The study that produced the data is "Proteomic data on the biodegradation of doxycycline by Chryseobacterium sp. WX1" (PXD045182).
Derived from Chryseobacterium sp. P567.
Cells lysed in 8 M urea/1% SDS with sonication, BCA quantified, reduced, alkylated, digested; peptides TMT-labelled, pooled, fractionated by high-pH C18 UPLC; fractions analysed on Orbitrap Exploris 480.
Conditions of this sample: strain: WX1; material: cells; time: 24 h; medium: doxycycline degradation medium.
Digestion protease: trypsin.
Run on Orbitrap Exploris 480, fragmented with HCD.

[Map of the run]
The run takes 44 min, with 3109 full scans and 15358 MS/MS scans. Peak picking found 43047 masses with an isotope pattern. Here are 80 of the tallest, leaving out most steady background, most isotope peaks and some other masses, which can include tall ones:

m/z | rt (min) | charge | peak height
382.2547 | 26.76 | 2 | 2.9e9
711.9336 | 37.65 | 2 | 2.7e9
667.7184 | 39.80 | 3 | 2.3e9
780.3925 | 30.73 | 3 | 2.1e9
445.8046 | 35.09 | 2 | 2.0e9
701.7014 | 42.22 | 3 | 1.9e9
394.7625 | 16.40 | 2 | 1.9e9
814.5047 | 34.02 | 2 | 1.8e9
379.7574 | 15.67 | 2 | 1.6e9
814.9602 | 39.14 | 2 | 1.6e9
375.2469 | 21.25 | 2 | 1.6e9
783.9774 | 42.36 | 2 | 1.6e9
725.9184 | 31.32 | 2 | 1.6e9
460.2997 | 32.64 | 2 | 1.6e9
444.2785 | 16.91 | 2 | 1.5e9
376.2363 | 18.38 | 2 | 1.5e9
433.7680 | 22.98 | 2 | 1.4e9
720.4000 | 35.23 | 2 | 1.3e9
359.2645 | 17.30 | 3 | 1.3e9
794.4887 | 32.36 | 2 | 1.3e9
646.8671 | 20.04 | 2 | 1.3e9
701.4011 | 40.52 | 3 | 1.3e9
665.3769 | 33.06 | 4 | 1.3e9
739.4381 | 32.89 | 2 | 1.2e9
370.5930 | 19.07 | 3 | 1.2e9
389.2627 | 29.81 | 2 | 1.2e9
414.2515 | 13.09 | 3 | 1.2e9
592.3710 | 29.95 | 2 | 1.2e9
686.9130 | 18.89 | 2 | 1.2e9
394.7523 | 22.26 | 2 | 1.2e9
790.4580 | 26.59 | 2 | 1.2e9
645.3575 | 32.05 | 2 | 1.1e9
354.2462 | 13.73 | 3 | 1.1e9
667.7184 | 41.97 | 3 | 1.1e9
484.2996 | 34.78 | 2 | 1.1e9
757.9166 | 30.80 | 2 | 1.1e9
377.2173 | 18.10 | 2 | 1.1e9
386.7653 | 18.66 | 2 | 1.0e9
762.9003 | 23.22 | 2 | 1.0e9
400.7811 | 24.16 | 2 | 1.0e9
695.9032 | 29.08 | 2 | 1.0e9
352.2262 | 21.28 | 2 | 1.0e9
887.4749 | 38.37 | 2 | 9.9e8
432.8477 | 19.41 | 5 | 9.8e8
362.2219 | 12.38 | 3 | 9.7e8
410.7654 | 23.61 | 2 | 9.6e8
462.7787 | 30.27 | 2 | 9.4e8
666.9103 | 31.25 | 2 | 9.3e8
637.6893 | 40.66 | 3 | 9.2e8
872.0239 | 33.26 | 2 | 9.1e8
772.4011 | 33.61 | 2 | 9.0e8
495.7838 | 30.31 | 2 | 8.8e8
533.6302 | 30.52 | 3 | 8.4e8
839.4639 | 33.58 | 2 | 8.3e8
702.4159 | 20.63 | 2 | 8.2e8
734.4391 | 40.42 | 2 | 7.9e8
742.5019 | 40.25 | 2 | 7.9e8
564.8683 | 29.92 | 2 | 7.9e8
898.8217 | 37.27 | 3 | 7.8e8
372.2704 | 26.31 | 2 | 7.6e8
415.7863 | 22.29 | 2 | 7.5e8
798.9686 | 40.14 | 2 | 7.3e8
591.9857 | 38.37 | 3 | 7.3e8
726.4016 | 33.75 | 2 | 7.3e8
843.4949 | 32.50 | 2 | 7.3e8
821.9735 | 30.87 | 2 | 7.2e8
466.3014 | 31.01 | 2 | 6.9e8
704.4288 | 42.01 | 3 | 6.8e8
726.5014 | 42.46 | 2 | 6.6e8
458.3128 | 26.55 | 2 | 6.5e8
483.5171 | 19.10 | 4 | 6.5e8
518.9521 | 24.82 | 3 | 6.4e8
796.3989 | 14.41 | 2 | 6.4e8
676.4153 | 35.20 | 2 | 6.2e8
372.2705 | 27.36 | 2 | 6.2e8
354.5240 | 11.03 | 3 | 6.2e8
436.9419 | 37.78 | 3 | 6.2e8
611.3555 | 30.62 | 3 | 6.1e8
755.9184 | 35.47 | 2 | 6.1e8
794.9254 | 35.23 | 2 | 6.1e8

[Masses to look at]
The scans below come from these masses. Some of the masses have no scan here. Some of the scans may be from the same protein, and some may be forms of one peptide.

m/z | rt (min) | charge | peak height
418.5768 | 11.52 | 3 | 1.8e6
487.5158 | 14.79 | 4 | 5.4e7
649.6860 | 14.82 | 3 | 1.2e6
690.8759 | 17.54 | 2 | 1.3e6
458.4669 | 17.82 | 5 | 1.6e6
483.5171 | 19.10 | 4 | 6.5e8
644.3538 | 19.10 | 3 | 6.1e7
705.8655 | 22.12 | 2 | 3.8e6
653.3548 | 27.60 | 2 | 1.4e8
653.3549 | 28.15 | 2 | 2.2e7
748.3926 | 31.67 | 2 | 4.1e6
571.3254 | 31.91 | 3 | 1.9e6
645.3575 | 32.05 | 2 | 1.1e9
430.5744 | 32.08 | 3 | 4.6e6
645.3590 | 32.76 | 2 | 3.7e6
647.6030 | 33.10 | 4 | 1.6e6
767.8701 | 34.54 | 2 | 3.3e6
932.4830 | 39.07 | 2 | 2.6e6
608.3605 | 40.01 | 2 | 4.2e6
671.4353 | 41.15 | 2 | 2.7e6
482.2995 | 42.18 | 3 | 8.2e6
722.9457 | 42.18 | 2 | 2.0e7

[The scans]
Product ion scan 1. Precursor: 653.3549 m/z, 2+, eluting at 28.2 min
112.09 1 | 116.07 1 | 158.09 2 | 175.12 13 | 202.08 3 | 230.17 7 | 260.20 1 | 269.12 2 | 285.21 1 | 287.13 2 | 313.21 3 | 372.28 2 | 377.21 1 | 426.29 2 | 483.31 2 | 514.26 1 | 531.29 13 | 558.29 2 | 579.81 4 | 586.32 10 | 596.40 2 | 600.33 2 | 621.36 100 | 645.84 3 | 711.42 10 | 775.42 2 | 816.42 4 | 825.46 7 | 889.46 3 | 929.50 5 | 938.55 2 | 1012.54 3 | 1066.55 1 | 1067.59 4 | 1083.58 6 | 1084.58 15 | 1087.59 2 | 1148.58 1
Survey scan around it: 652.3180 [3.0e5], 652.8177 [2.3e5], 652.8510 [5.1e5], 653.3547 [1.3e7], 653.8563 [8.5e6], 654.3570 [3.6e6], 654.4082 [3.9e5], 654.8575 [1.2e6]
Peak identities: 112.09: immonium R-NH3 | 158.09: y1-NH3 | 175.12: y1 | 230.17: intact tag | 287.13: y2-NH3 | 377.21: b1 | 426.29: b2-CH4SO | 483.31: b3-CH4SO | 514.26: y4-NH3 | 531.29: y4 | 596.40: b4-CH4SO | 621.36: parent-CH4SO^2 | 711.42: b5-CH4SO | 775.42: b5 | 816.42: y7 | 825.46: b6-CH4SO | 889.46: b6 | 929.50: y8 | 938.55: b7-CH4SO | 1067.59: b8-CH4SO
Sequence: [TMT6plex]-M[Oxidation]LGLDNIER (99%)
Source protein: Small ribosomal subunit protein uS5 (rpsE, A0A1Z3W7G6, Chryseobacterium indologenes)

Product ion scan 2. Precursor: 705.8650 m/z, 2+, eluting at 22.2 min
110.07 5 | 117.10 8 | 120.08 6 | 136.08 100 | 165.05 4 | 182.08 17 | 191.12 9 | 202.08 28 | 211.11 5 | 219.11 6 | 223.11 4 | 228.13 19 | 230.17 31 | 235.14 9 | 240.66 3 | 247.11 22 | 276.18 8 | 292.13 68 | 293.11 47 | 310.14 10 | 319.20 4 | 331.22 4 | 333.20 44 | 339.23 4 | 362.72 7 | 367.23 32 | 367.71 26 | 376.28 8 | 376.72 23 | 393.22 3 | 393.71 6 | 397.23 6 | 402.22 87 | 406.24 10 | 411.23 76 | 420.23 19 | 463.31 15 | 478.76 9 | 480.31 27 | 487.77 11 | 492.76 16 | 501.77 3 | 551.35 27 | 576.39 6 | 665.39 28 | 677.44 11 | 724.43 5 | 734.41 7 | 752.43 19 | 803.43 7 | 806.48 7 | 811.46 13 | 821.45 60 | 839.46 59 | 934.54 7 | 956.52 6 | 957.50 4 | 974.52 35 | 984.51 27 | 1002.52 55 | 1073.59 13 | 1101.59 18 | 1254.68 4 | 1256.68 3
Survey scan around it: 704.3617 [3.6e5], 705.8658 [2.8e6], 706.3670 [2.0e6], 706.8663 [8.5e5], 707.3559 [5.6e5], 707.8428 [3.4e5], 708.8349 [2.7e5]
Peak identities: 110.07: immonium H | 136.08: immonium Y | 182.08: y1 | 228.13: internal-VQ | 230.17: intact tag | 292.13: y2-H2O | 293.11: y2-NH3 | 310.14: y2 | 339.23: a1 | 367.23: b1 | 367.71: b5-H2O^2 | 376.72: b5^2 | 411.23: b6-H2O^2 | 420.23: b6^2 | 480.31: b2 | 492.76: b7-H2O^2 | 501.77: b7^2 | 551.35: b3 | 665.39: b4 | 724.43: a5 | 734.41: b5-H2O | 752.43: b5 | 811.46: a6 | 821.45: b6-H2O | 839.46: b6 | 974.52: a7 | 984.51: b7-H2O | 1002.52: b7 | 1073.59: a8 | 1101.59: b8
Sequence: [TMT6plex]-HLANSSYVQY (99%)
Source protein: Thioesterase (EU348_18745, A0A411DS00, Chryseobacterium indologenes)

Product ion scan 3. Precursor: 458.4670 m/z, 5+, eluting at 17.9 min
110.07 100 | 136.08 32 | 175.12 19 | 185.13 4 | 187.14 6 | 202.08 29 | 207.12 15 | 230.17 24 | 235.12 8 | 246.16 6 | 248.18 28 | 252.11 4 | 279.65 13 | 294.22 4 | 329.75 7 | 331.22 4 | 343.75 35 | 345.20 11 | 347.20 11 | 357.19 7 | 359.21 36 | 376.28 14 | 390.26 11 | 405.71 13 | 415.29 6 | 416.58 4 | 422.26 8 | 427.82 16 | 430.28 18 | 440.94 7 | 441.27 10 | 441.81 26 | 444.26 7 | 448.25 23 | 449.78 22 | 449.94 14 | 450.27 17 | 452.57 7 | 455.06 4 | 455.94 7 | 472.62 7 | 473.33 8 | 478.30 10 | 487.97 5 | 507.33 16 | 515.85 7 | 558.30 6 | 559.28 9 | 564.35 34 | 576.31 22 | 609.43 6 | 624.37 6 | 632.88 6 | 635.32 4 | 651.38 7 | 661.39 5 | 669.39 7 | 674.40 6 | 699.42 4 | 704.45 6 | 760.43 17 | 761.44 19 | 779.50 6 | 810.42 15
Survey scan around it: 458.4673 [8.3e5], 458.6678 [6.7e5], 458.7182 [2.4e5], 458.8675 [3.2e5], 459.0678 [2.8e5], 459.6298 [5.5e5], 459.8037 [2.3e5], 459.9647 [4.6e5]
Peak identities: 110.07: immonium H | 175.12: y1 | 207.12: internal-PH-CO | 230.17: intact tag | 235.12: internal-PH | 246.16: y2 | 252.11: internal-NH | 279.65: y5-H2O^2 | 294.22: b1^2 | 343.75: b2^2 | 347.20: y3 | 357.19: y6^2 | 405.71: y7^2 | 422.26: b7^3 | 441.81: b4^2 | 448.25: y4 | 455.06: parent-NH3^5 | 455.94: b8^3 | 507.33: b5^2 | 558.30: y5-H2O | 559.28: y5-NH3 | 564.35: b6^2 | 576.31: y5 | 624.37: b7-NH3^2 | 632.88: b7^2 | 674.40: b8-H2O^2 | 810.42: y7
Sequence: [TMT6plex]-K[TMT6plex]VPVMNHTIPHQTTAR (99%)
Source protein: Small ribosomal subunit protein uS5 (rpsE, A0A1Z3W7G6, Chryseobacterium indologenes)

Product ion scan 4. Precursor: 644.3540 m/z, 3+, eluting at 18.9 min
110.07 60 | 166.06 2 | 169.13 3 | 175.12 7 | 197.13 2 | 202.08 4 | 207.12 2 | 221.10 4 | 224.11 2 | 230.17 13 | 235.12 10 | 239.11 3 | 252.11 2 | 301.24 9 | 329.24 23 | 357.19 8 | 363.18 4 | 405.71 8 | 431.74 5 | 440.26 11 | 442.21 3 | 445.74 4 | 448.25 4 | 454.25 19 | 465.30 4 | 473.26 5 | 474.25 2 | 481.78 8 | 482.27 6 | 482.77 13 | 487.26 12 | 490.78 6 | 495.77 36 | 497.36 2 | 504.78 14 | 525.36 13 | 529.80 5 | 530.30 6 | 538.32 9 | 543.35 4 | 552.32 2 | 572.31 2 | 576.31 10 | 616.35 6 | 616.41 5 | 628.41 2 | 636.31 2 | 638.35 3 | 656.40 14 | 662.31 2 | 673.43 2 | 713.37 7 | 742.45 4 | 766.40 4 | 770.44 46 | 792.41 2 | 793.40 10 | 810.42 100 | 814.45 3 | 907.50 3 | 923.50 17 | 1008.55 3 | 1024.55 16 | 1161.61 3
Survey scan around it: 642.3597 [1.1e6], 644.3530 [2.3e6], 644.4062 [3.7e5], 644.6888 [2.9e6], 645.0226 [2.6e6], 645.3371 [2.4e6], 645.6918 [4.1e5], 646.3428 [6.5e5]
Relative to scan 3, this peptide measures about 357.26 Da lighter. The peaks in common include scan 3's y1, y4, y5, y6^2, y7 and y7^2. Shifted by that mass, divided by the ion's charge: scan 3's b7^2 to 454.25 (b6^2 here).
Peak identities: 110.07: immonium H | 169.13: internal-PV-CO | 175.12: y1 | 197.13: internal-PV | 207.12: internal-PH-CO | 221.10: internal-HT-H2O | 224.11: internal-NH-CO | 230.17: intact tag | 235.12: internal-PH | 239.11: internal-HT | 252.11: internal-NH | 301.24: a1 | 329.24: b1 | 357.19: y6^2 | 363.18: internal-PHQ | 405.71: y7^2 | 442.21: internal-PVMN | 445.74: b6-NH3^2 | 448.25: y4 | 454.25: b6^2 | 495.77: b7-H2O^2 | 497.36: a3 | 504.78: b7^2 | 525.36: b3 | 552.32: b8-H2O^2 | 572.31: y10-H2O^2 | 576.31: y5 | 628.41: a4 | 636.31: internal-PHQTTA | 638.35: parent-H2O^3 | 656.40: b4 | 713.37: y6 | 742.45: a5 | 770.44: b5 | 792.41: y7-H2O | 793.40: y7-NH3 | 810.42: y7 | 907.50: b6 | 923.50: y8 | 1008.55: b7 | 1024.55: y9 | 1161.61: y10
Sequence: [TMT6plex]-VPVMNHTIPHQTTAR (99%)
Source protein: Small ribosomal subunit protein uS5 (rpsE, A0A1Z3W7G6, Chryseobacterium indologenes)

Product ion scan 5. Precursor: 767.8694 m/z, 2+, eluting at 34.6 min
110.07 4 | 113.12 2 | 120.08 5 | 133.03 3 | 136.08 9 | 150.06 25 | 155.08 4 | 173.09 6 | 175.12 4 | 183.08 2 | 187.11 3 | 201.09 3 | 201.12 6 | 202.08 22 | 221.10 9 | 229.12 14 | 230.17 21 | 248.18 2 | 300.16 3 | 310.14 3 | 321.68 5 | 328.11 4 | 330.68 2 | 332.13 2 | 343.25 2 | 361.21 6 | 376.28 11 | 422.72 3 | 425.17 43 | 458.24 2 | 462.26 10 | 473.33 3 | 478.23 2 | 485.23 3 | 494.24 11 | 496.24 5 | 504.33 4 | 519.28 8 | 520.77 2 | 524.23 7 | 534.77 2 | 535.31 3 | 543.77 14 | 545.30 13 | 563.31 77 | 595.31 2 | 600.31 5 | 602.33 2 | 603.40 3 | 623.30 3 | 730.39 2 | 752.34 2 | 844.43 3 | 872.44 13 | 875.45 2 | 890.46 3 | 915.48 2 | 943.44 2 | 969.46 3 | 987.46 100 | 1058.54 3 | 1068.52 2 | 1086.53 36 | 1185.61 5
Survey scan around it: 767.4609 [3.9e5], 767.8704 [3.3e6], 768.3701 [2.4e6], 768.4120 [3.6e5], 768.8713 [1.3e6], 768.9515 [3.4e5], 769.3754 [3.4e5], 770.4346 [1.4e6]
Peak identities: 150.06: y1 | 173.09: internal-EA-CO | 183.08: internal-EA-H2O | 201.09: internal-EA | 201.12: internal-VE-CO | 221.10: y2 | 229.12: internal-VE | 230.17: intact tag | 300.16: internal-TTP | 310.14: internal-PPD | 328.11: internal-PDD | 332.13: y3-H2O | 361.21: b1 | 425.17: internal-PPDD | 462.26: b2 | 524.23: internal-PPDDV | 535.31: a3 | 545.30: b3-H2O | 563.31: b3 | 623.30: internal-PPDDVV | 872.44: b6 | 969.46: b7-H2O | 987.46: b7 | 1058.54: a8 | 1068.52: b8-H2O | 1086.53: b8 | 1185.61: b9
Sequence: [TMT6plex]-MTTPPDDVVEAM (99%)
Source protein: Thioesterase (EU348_18745, A0A411DS00, Chryseobacterium indologenes)

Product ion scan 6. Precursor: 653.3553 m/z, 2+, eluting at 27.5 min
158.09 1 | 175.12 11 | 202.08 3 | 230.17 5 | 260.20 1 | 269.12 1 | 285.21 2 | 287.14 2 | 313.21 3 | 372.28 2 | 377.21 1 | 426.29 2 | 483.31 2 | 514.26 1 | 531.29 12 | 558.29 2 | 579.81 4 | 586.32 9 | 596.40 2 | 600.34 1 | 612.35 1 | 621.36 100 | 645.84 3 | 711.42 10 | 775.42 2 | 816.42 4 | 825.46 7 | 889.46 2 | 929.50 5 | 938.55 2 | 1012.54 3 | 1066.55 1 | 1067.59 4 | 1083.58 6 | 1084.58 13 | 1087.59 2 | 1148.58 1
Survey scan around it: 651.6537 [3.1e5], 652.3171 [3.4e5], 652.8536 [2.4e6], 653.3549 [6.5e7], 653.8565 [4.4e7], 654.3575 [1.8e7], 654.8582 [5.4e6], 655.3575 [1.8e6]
The same precursor as scan 1. Recurring here: that scan's b1, b5, b6, y1, y4, y7 and y8.
Peak identities: 158.09: y1-NH3 | 175.12: y1 | 230.17: intact tag | 287.14: y2-NH3 | 377.21: b1 | 426.29: b2-CH4SO | 483.31: b3-CH4SO | 514.26: y4-NH3 | 531.29: y4 | 596.40: b4-CH4SO | 621.36: parent-CH4SO^2 | 711.42: b5-CH4SO | 775.42: b5 | 816.42: y7 | 825.46: b6-CH4SO | 889.46: b6 | 929.50: y8 | 938.55: b7-CH4SO | 1067.59: b8-CH4SO
Sequence: [TMT6plex]-M[Oxidation]LGLDNIER (99%)
Source protein: Small ribosomal subunit protein uS5 (rpsE, A0A1Z3W7G6, Chryseobacterium indologenes)

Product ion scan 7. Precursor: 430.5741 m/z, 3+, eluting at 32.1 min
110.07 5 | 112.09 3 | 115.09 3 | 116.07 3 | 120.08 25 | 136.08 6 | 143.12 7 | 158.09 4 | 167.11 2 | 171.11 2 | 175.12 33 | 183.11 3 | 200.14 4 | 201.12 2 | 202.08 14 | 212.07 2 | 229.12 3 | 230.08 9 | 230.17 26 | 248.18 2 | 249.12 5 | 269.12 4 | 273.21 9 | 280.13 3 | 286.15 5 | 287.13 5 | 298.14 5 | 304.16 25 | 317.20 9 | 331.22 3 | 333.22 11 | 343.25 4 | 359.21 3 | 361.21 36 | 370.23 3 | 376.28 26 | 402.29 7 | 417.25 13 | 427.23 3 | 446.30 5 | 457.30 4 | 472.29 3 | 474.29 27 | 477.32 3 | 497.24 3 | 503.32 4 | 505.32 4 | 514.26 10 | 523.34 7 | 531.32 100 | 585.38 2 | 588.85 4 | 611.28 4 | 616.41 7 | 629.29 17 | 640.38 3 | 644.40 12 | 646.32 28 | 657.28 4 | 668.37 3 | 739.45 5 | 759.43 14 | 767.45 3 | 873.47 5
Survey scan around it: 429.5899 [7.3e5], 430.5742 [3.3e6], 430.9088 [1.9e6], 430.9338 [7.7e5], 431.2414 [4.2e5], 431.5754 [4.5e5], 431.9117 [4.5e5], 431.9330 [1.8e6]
Against scan 1, this peptide measures about 15.99 Da lighter. The peaks in common include that scan's y1. Moved by the same mass: that scan's b1 to 361.21, b5 to 759.43, b6 to 873.47.
Peak identities: 112.09: immonium R-NH3 | 143.12: internal-LG-CO | 158.09: y1-NH3 | 171.11: internal-LG | 175.12: y1 | 201.12: internal-LD-CO | 229.12: internal-LD | 230.08: internal-DN | 230.17: intact tag | 286.15: y2-H2O | 287.13: y2-NH3 | 304.16: y2 | 333.22: a1 | 361.21: b1 | 417.25: y3 | 446.30: a2 | 474.29: b2 | 503.32: a3 | 514.26: y4-NH3 | 531.32: b3 | 616.41: a4 | 629.29: y5-NH3 | 644.40: b4 | 646.32: y5 | 759.43: b5 | 873.47: b6
Sequence: [TMT6plex]-MLGLDNIER (99%)
Source protein: Small ribosomal subunit protein uS5 (rpsE, A0A1Z3W7G6, Chryseobacterium indologenes)

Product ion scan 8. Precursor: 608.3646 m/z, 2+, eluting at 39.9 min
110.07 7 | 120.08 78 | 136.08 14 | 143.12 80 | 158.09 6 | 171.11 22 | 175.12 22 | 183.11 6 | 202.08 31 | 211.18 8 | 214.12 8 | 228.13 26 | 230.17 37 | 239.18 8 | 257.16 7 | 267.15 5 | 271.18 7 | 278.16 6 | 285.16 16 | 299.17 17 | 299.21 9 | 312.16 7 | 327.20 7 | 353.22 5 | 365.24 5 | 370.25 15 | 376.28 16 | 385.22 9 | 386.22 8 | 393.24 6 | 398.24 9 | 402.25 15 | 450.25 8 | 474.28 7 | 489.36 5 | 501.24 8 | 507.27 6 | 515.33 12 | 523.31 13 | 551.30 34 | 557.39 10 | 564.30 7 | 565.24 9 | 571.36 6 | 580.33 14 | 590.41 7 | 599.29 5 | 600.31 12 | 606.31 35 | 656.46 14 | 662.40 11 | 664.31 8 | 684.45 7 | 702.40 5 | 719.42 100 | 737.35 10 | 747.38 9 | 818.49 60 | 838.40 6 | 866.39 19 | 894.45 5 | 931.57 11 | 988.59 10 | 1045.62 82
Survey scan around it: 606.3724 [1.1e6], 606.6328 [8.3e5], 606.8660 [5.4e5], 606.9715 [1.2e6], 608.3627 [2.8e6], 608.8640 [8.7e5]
Peak identities: 120.08: immonium F | 143.12: a2 | 158.09: y1-NH3 | 171.11: b2 | 175.12: y1 | 214.12: internal-VGG | 228.13: b3 | 257.16: a4 | 271.18: y2-NH3 | 285.16: b4 | 327.20: internal-VGGL | 370.25: a5 | 385.22: y4-NH3 | 398.24: b5 | 402.25: y4 | 515.33: y5 | 523.31: y11^2 | 662.40: y6 | 702.40: y7-NH3 | 719.42: y7 | 818.49: y8 | 931.57: y9 | 988.59: y10 | 1045.62: y11
Sequence: AVGGLVGFIGGLR (99%)
Source protein: Uncharacterized protein (SAMN05421785_11273, A0A1N7QJ54, Chryseobacterium gambrini)

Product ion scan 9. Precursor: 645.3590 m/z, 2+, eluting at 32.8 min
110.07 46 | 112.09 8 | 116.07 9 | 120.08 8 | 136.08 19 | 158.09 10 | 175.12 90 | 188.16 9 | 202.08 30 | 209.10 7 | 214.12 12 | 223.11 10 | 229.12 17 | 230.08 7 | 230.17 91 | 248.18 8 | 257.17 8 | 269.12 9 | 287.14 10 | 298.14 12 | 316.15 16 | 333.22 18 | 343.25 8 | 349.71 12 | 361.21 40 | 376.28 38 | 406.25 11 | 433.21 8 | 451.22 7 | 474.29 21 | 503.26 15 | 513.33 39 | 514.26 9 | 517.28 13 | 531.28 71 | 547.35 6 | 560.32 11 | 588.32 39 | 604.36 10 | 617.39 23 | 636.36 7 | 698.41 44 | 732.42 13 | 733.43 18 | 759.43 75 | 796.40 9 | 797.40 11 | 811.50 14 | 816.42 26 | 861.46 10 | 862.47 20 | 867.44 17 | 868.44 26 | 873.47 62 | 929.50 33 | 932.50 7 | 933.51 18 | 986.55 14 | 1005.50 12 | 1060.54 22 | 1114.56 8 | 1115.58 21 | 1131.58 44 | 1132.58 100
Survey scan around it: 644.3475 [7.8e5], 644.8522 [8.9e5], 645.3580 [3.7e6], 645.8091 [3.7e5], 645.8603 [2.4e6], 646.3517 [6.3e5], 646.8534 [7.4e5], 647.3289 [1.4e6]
The same neutral mass as scan 7, in a different charge state. Recurring here: that scan's b1, b2, b5, b6 and y1.
Peak identities: 112.09: immonium R-NH3 | 158.09: y1-NH3 | 175.12: y1 | 230.17: intact tag | 287.14: y2-NH3 | 333.22: a1 | 361.21: b1 | 474.29: b2 | 514.26: y4-NH3 | 531.28: y4 | 636.36: parent-H2O^2 | 759.43: b5 | 816.42: y7 | 873.47: b6 | 929.50: y8 | 986.55: b7
Sequence: [TMT6plex]-MLGLDNIER (99%)
Source protein: Small ribosomal subunit protein uS5 (rpsE, A0A1Z3W7G6, Chryseobacterium indologenes)

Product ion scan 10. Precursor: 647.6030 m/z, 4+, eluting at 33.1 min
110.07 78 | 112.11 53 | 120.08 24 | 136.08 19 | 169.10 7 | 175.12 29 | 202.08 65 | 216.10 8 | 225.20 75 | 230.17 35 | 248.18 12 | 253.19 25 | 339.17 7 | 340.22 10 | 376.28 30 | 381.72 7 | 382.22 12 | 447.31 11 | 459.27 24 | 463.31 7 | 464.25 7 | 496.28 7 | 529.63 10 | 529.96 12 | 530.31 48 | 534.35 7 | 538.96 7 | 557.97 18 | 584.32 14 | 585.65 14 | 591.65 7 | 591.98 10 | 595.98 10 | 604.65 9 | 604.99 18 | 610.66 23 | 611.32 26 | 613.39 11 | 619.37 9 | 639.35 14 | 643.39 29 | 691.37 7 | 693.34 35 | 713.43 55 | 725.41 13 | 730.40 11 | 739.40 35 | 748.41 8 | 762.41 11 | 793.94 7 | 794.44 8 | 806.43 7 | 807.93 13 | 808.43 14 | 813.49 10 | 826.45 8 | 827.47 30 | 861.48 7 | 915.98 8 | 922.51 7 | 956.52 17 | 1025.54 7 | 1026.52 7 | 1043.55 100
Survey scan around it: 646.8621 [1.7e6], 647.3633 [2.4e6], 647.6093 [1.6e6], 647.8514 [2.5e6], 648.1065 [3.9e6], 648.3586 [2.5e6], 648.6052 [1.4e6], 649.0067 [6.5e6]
Peak identities: 110.07: immonium H | 120.08: immonium F | 136.08: immonium Y | 175.12: y1 | 216.10: internal-GTG | 230.17: intact tag | 459.27: y5 | 530.31: y6 | 538.96: b13^3 | 557.97: b14^3 | 591.65: b15^3 | 591.98: b15^3 isotope | 610.66: b16^3 | 643.39: y7 | 693.34: b5 | 730.40: b12-H2O^2 | 739.40: b12^2 | 806.43: b6 | 807.93: b13^2 | 808.43: b13^2 isotope | 813.49: y9
Sequence: [TMT6plex]-YGGADIFLRPASHGTGLIAGGAVR as its M+2 isotope (85%)
Source protein: Small ribosomal subunit protein uS5 (rpsE, A0A1Z3W7G6, Chryseobacterium indologenes)

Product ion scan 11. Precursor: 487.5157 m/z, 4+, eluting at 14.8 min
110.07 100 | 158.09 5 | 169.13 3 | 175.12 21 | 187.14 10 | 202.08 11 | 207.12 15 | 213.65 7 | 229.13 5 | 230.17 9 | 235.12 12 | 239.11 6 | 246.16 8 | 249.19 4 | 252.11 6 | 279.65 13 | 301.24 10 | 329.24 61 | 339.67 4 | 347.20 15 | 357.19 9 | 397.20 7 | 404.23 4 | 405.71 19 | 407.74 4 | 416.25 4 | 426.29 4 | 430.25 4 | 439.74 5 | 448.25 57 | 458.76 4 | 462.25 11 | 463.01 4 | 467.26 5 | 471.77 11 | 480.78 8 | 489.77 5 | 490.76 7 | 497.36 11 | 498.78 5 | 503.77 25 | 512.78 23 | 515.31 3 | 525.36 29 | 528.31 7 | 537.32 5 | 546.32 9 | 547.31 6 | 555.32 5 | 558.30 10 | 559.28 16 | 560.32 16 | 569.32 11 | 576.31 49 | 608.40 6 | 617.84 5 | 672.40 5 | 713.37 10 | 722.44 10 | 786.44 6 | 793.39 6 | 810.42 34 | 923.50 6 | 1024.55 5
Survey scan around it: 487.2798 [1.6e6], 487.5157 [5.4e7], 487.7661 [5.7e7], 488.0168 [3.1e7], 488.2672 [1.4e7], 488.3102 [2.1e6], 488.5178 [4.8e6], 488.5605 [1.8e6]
Against scan 4, this peptide measures about 15.99 Da heavier. Recurring here: that scan's b3, y1, y4, y5, y6, y6^2, y7 and y7^2. Moved by the same mass, divided by the ion's charge: that scan's b4 to 672.40, b5 to 786.44, b6 to 923.50, b6^2 to 462.25, b7 to 1024.55.
Peak identities: 110.07: immonium H | 158.09: y1-NH3 | 175.12: y1 | 207.12: internal-PH-CO | 229.13: y2-NH3 | 230.17: intact tag | 235.12: internal-PH | 239.11: internal-HT | 246.16: y2 | 252.11: internal-NH | 279.65: y5-H2O^2 | 301.24: a1 | 329.24: b1 | 347.20: y3 | 357.19: y6^2 | 397.20: y7-NH3^2 | 405.71: y7^2 | 426.29: b2 | 448.25: y4 | 462.25: b6^2 | 497.36: a3 | 503.77: b7-H2O^2 | 512.78: b7^2 | 525.36: b3 | 558.30: y5-H2O | 559.28: y5-NH3 | 560.32: b8-H2O^2 | 569.32: b8^2 | 576.31: y5 | 608.40: b4-CH4SO | 617.84: b9^2 | 672.40: b4 | 713.37: y6 | 722.44: b5-CH4SO | 786.44: b5 | 793.39: y7-NH3 | 810.42: y7 | 923.50: b6 | 1024.55: b7
Sequence: [TMT6plex]-VPVM[Oxidation]NHTIPHQTTAR (99%)
Source protein: Small ribosomal subunit protein uS5 (rpsE, A0A1Z3W7G6, Chryseobacterium indologenes)

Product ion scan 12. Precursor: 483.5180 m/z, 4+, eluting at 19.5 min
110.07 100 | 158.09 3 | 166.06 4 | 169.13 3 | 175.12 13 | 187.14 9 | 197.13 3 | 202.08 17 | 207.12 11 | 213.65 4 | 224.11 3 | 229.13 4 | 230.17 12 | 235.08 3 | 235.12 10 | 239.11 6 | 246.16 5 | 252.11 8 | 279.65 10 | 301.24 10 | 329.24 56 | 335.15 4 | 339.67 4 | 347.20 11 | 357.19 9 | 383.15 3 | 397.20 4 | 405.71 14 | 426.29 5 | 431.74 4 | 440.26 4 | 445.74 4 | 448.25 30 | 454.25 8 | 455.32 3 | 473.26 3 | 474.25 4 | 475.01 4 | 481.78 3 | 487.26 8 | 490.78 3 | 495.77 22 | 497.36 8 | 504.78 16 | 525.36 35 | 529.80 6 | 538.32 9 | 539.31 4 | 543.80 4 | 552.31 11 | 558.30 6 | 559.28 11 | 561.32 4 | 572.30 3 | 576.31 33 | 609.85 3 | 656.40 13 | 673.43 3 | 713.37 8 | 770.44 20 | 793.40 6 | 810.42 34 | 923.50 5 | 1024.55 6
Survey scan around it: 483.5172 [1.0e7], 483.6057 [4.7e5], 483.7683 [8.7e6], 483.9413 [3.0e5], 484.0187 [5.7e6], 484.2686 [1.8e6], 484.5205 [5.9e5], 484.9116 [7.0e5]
Same neutral mass as scan 4, in a different charge state. Shared peaks include that scan's y4, y5, y6, y6^2, y7, y7^2, y8 and y9.
Peak identities: 110.07: immonium H | 158.09: y1-NH3 | 169.13: internal-PV-CO | 175.12: y1 | 197.13: internal-PV | 207.12: internal-PH-CO | 224.11: internal-NH-CO | 229.13: y2-NH3 | 230.17: intact tag | 235.12: internal-PH | 239.11: internal-HT | 246.16: y2 | 252.11: internal-NH | 279.65: y5-H2O^2 | 301.24: a1 | 329.24: b1 | 347.20: y3 | 357.19: y6^2 | 383.15: internal-MNH | 397.20: y7-NH3^2 | 405.71: y7^2 | 426.29: b2 | 445.74: b6-NH3^2 | 448.25: y4 | 454.25: b6^2 | 495.77: b7-H2O^2 | 497.36: a3 | 504.78: b7^2 | 525.36: b3 | 552.31: b8-H2O^2 | 558.30: y5-H2O | 559.28: y5-NH3 | 561.32: b8^2 | 572.30: y10-H2O^2 | 576.31: y5 | 609.85: b9^2 | 656.40: b4 | 713.37: y6 | 770.44: b5 | 793.40: y7-NH3 | 810.42: y7 | 923.50: y8 | 1024.55: y9
Sequence: [TMT6plex]-VPVMNHTIPHQTTAR (99%)
Source protein: Small ribosomal subunit protein uS5 (rpsE, A0A1Z3W7G6, Chryseobacterium indologenes)

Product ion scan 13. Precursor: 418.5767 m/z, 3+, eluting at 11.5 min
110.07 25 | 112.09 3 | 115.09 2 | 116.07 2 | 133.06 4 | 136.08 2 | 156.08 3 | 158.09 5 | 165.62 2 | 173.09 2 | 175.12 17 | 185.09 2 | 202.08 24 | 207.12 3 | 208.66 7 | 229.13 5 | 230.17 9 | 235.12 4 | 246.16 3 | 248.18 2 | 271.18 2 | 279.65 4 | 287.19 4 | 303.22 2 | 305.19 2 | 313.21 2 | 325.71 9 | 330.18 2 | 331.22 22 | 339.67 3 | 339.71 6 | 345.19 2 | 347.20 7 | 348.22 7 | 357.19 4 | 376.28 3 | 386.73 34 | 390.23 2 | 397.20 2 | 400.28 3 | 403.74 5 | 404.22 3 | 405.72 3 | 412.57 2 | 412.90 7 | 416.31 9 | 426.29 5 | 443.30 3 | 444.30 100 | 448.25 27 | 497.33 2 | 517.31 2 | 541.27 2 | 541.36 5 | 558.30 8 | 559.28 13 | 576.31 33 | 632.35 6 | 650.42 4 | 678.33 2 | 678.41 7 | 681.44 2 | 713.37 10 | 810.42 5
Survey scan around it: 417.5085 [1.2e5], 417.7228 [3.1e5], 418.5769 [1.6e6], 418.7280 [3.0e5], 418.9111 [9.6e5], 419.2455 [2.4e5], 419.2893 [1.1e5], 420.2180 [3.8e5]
Against scan 4, this peptide measures about 677.33 Da lighter. Recurring here: that scan's y1, y4, y5, y6, y6^2, y7 and y7^2. Shifted by that mass: scan 4's b7 to 331.22 (b1 here).
Peak identities: 110.07: immonium H | 112.09: immonium R-NH3 | 158.09: y1-NH3 | 173.09: internal-TA | 175.12: y1 | 207.12: internal-PH-CO | 229.13: y2-NH3 | 230.17: intact tag | 235.12: internal-PH | 246.16: y2 | 279.65: y5-H2O^2 | 303.22: a1 | 330.18: y3-NH3 | 331.22: b1 | 339.71: b4^2 | 347.20: y3 | 357.19: y6^2 | 397.20: y7-NH3^2 | 403.74: b5^2 | 405.72: y7^2 | 412.57: parent-H2O^3 | 412.90: parent-NH3^3 | 416.31: a2 | 426.29: b2-H2O | 444.30: b2 | 448.25: y4 | 541.36: b3 | 558.30: y5-H2O | 559.28: y5-NH3 | 576.31: y5 | 650.42: a4 | 678.41: b4 | 713.37: y6 | 810.42: y7
Sequence: [TMT6plex]-TIPHQTTAR (99%)
Source protein: Small ribosomal subunit protein uS5 (rpsE, A0A1Z3W7G6, Chryseobacterium indologenes)

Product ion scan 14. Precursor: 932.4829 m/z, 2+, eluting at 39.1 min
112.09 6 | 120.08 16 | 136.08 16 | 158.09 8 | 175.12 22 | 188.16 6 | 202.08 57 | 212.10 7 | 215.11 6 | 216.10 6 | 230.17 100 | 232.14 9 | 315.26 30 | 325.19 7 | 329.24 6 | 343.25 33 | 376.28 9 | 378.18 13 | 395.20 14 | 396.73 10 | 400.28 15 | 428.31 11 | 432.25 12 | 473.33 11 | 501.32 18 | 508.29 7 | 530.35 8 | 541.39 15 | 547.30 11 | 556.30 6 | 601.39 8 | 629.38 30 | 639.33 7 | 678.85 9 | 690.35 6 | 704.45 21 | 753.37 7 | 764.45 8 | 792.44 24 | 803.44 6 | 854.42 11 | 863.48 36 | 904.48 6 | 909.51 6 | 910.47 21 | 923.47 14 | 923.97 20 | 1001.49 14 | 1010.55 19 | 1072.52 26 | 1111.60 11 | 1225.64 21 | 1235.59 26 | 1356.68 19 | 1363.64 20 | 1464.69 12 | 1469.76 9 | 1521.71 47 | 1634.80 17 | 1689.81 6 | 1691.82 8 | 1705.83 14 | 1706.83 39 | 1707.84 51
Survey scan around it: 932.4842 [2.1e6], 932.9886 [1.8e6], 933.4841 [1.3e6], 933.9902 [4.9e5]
Peak identities: 112.09: immonium R-NH3 | 120.08: immonium F | 136.08: immonium Y | 158.09: y1-NH3 | 175.12: y1 | 215.11: y2-NH3 | 216.10: internal-TN | 230.17: intact tag | 232.14: y2 | 315.26: a1 | 343.25: b1 | 378.18: y3-NH3 | 395.20: y3 | 400.28: b2 | 473.33: a3 | 501.32: b3 | 508.29: y4 | 601.39: a4 | 629.38: b4 | 639.33: y5 | 753.37: y6 | 764.45: a5 | 792.44: b5 | 854.42: y7 | 863.48: b6 | 923.47: parent-H2O^2 | 923.97: parent-NH3^2 | 1001.49: y8 | 1010.55: b7 | 1072.52: y9 | 1111.60: b8 | 1225.64: b9 | 1235.59: y10 | 1356.68: b10 | 1363.64: y11 | 1464.69: y12 | 1469.76: b11 | 1521.71: y13
Sequence: [TMT6plex]-LGTQYAFTNMIYGR (99%)
Source protein: Aromatic hydrocarbon degradation protein (EU348_18180, A0A411DRN1, Chryseobacterium indologenes)

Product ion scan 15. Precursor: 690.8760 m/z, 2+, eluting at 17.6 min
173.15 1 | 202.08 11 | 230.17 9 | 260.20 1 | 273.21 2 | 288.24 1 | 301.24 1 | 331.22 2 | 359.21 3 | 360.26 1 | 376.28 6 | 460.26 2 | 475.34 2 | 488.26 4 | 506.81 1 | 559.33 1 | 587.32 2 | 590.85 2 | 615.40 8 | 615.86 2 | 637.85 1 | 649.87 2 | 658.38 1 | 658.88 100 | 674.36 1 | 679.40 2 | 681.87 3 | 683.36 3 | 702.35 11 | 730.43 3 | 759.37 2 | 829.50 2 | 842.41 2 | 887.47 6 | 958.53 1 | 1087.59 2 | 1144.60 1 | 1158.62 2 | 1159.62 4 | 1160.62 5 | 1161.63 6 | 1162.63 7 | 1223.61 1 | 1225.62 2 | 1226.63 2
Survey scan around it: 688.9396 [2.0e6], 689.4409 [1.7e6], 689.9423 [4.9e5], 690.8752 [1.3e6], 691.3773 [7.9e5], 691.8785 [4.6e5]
Peak identities: 230.17: intact tag | 331.22: a1 | 359.21: b1 | 376.28: y1 | 460.26: a2 | 475.34: y2 | 488.26: b2 | 559.33: a3 | 587.32: b3 | 615.40: y4-CH4SO | 658.88: parent-CH4SO^2 | 674.36: a4 | 679.40: y4 | 681.87: parent-H2O^2 | 702.35: b4 | 730.43: y5-CH4SO | 759.37: b5 | 829.50: y6-CH4SO | 842.41: b6-CH4SO | 958.53: y7-CH4SO
Sequence: [TMT6plex]-EEVDGM[Oxidation]VK[TMT6plex] (99%)
Source protein: Glyoxalase/bleomycin resistance/extradiol dioxygenase family protein (EU348_09750, A0A411DMD9, Chryseobacterium indologenes)

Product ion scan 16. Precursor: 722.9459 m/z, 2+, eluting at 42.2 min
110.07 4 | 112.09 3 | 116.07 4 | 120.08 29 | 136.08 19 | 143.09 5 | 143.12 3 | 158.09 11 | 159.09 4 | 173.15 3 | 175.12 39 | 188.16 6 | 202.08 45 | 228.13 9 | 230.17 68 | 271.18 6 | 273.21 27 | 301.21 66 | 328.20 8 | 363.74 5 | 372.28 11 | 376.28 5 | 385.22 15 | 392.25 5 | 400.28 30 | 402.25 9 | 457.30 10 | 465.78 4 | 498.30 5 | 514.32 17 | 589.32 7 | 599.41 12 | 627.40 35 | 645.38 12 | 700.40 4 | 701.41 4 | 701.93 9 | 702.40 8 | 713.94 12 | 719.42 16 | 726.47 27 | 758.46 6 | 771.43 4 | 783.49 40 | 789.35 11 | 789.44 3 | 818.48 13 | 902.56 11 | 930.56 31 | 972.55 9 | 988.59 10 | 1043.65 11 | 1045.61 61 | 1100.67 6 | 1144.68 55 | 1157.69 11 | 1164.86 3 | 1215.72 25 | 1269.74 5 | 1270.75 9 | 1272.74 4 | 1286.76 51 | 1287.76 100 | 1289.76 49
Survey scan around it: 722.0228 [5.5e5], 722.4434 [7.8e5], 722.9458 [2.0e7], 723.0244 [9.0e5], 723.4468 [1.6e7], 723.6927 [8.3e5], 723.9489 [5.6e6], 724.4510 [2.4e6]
Against scan 8, the neutral mass is about 229.16 Da heavier. Shared peaks include scan 8's y1, y4, y7, y8, y10 and y11. Shifted by that mass: that scan's b2 to 400.28, b3 to 457.30, b4 to 514.32, b5 to 627.40.
Peak identities: 112.09: immonium R-NH3 | 120.08: immonium F | 158.09: y1-NH3 | 175.12: y1 | 228.13: internal-GGL | 230.17: intact tag | 271.18: y2-NH3 | 273.21: a1 | 301.21: b1 | 328.20: y3-NH3 | 372.28: a2 | 385.22: y4-NH3 | 400.28: b2 | 402.25: y4 | 457.30: b3 | 498.30: y5-NH3 | 514.32: b4 | 599.41: a5 | 627.40: b5 | 702.40: y7-NH3 | 713.94: parent-H2O^2 | 719.42: y7 | 726.47: b6 | 783.49: b7 | 818.48: y8 | 902.56: a8 | 930.56: b8 | 988.59: y10 | 1043.65: b9 | 1045.61: y11 | 1100.67: b10 | 1144.68: y12 | 1157.69: b11
Sequence: [TMT6plex]-AVGGLVGFIGGLR (99%)
Source protein: Uncharacterized protein (SAMN05421785_11273, A0A1N7QJ54, Chryseobacterium gambrini)

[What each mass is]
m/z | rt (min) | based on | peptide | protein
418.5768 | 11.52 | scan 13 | [TMT6plex]-TIPHQTTAR | rpsE
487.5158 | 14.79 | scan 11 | [TMT6plex]-VPVM[Oxidation]NHTIPHQTTAR | rpsE
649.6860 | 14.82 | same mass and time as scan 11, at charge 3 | [TMT6plex]-VPVM[Oxidation]NHTIPHQTTAR | rpsE
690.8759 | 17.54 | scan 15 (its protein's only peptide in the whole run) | [TMT6plex]-EEVDGM[Oxidation]VK[TMT6plex] | Glyoxalase/bleomycin resistance/extradiol dioxygenase family protein (A0A411DMD9) (rests on one peptide)
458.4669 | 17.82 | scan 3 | [TMT6plex]-K[TMT6plex]VPVMNHTIPHQTTAR | rpsE
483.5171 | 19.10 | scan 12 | [TMT6plex]-VPVMNHTIPHQTTAR | rpsE
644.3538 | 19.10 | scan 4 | [TMT6plex]-VPVMNHTIPHQTTAR | rpsE
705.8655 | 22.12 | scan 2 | [TMT6plex]-HLANSSYVQY | Thioesterase (A0A411DS00)
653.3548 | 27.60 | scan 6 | [TMT6plex]-M[Oxidation]LGLDNIER | rpsE
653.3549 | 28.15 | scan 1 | [TMT6plex]-M[Oxidation]LGLDNIER | rpsE
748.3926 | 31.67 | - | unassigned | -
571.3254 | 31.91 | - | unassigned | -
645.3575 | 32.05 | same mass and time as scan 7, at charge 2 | [TMT6plex]-MLGLDNIER | rpsE
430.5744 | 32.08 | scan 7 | [TMT6plex]-MLGLDNIER | rpsE
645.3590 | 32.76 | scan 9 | [TMT6plex]-MLGLDNIER | rpsE
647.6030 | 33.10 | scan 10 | [TMT6plex]-YGGADIFLRPASHGTGLIAGGAVR as its M+2 isotope | rpsE
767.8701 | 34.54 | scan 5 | [TMT6plex]-MTTPPDDVVEAM | Thioesterase (A0A411DS00)
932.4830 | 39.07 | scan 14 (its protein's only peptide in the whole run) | [TMT6plex]-LGTQYAFTNMIYGR | Aromatic hydrocarbon degradation protein (A0A411DRN1) (rests on one peptide)
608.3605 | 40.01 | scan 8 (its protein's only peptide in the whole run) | AVGGLVGFIGGLR | Uncharacterized protein (A0A1N7QJ54) (rests on one peptide)
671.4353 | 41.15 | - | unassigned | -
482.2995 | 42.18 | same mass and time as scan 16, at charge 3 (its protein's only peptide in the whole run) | [TMT6plex]-AVGGLVGFIGGLR | Uncharacterized protein (A0A1N7QJ54) (rests on one peptide)
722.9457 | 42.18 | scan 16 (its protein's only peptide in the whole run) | [TMT6plex]-AVGGLVGFIGGLR | Uncharacterized protein (A0A1N7QJ54) (rests on one peptide)

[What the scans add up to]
- Scans 1, 3, 4, 6, 7, 9, 10, 11, 12 and 13: 5 peptides of Small ribosomal subunit protein uS5 (rpsE, A0A1Z3W7G6, Chryseobacterium indologenes). These scans cover residues 1-9 and 79-118 of its 173 residues.
- Scans 2 and 5: 2 peptides of Thioesterase (EU348_18745, A0A411DS00, Chryseobacterium indologenes). These scans cover residues 19-28 and 120-131 of its 164 residues.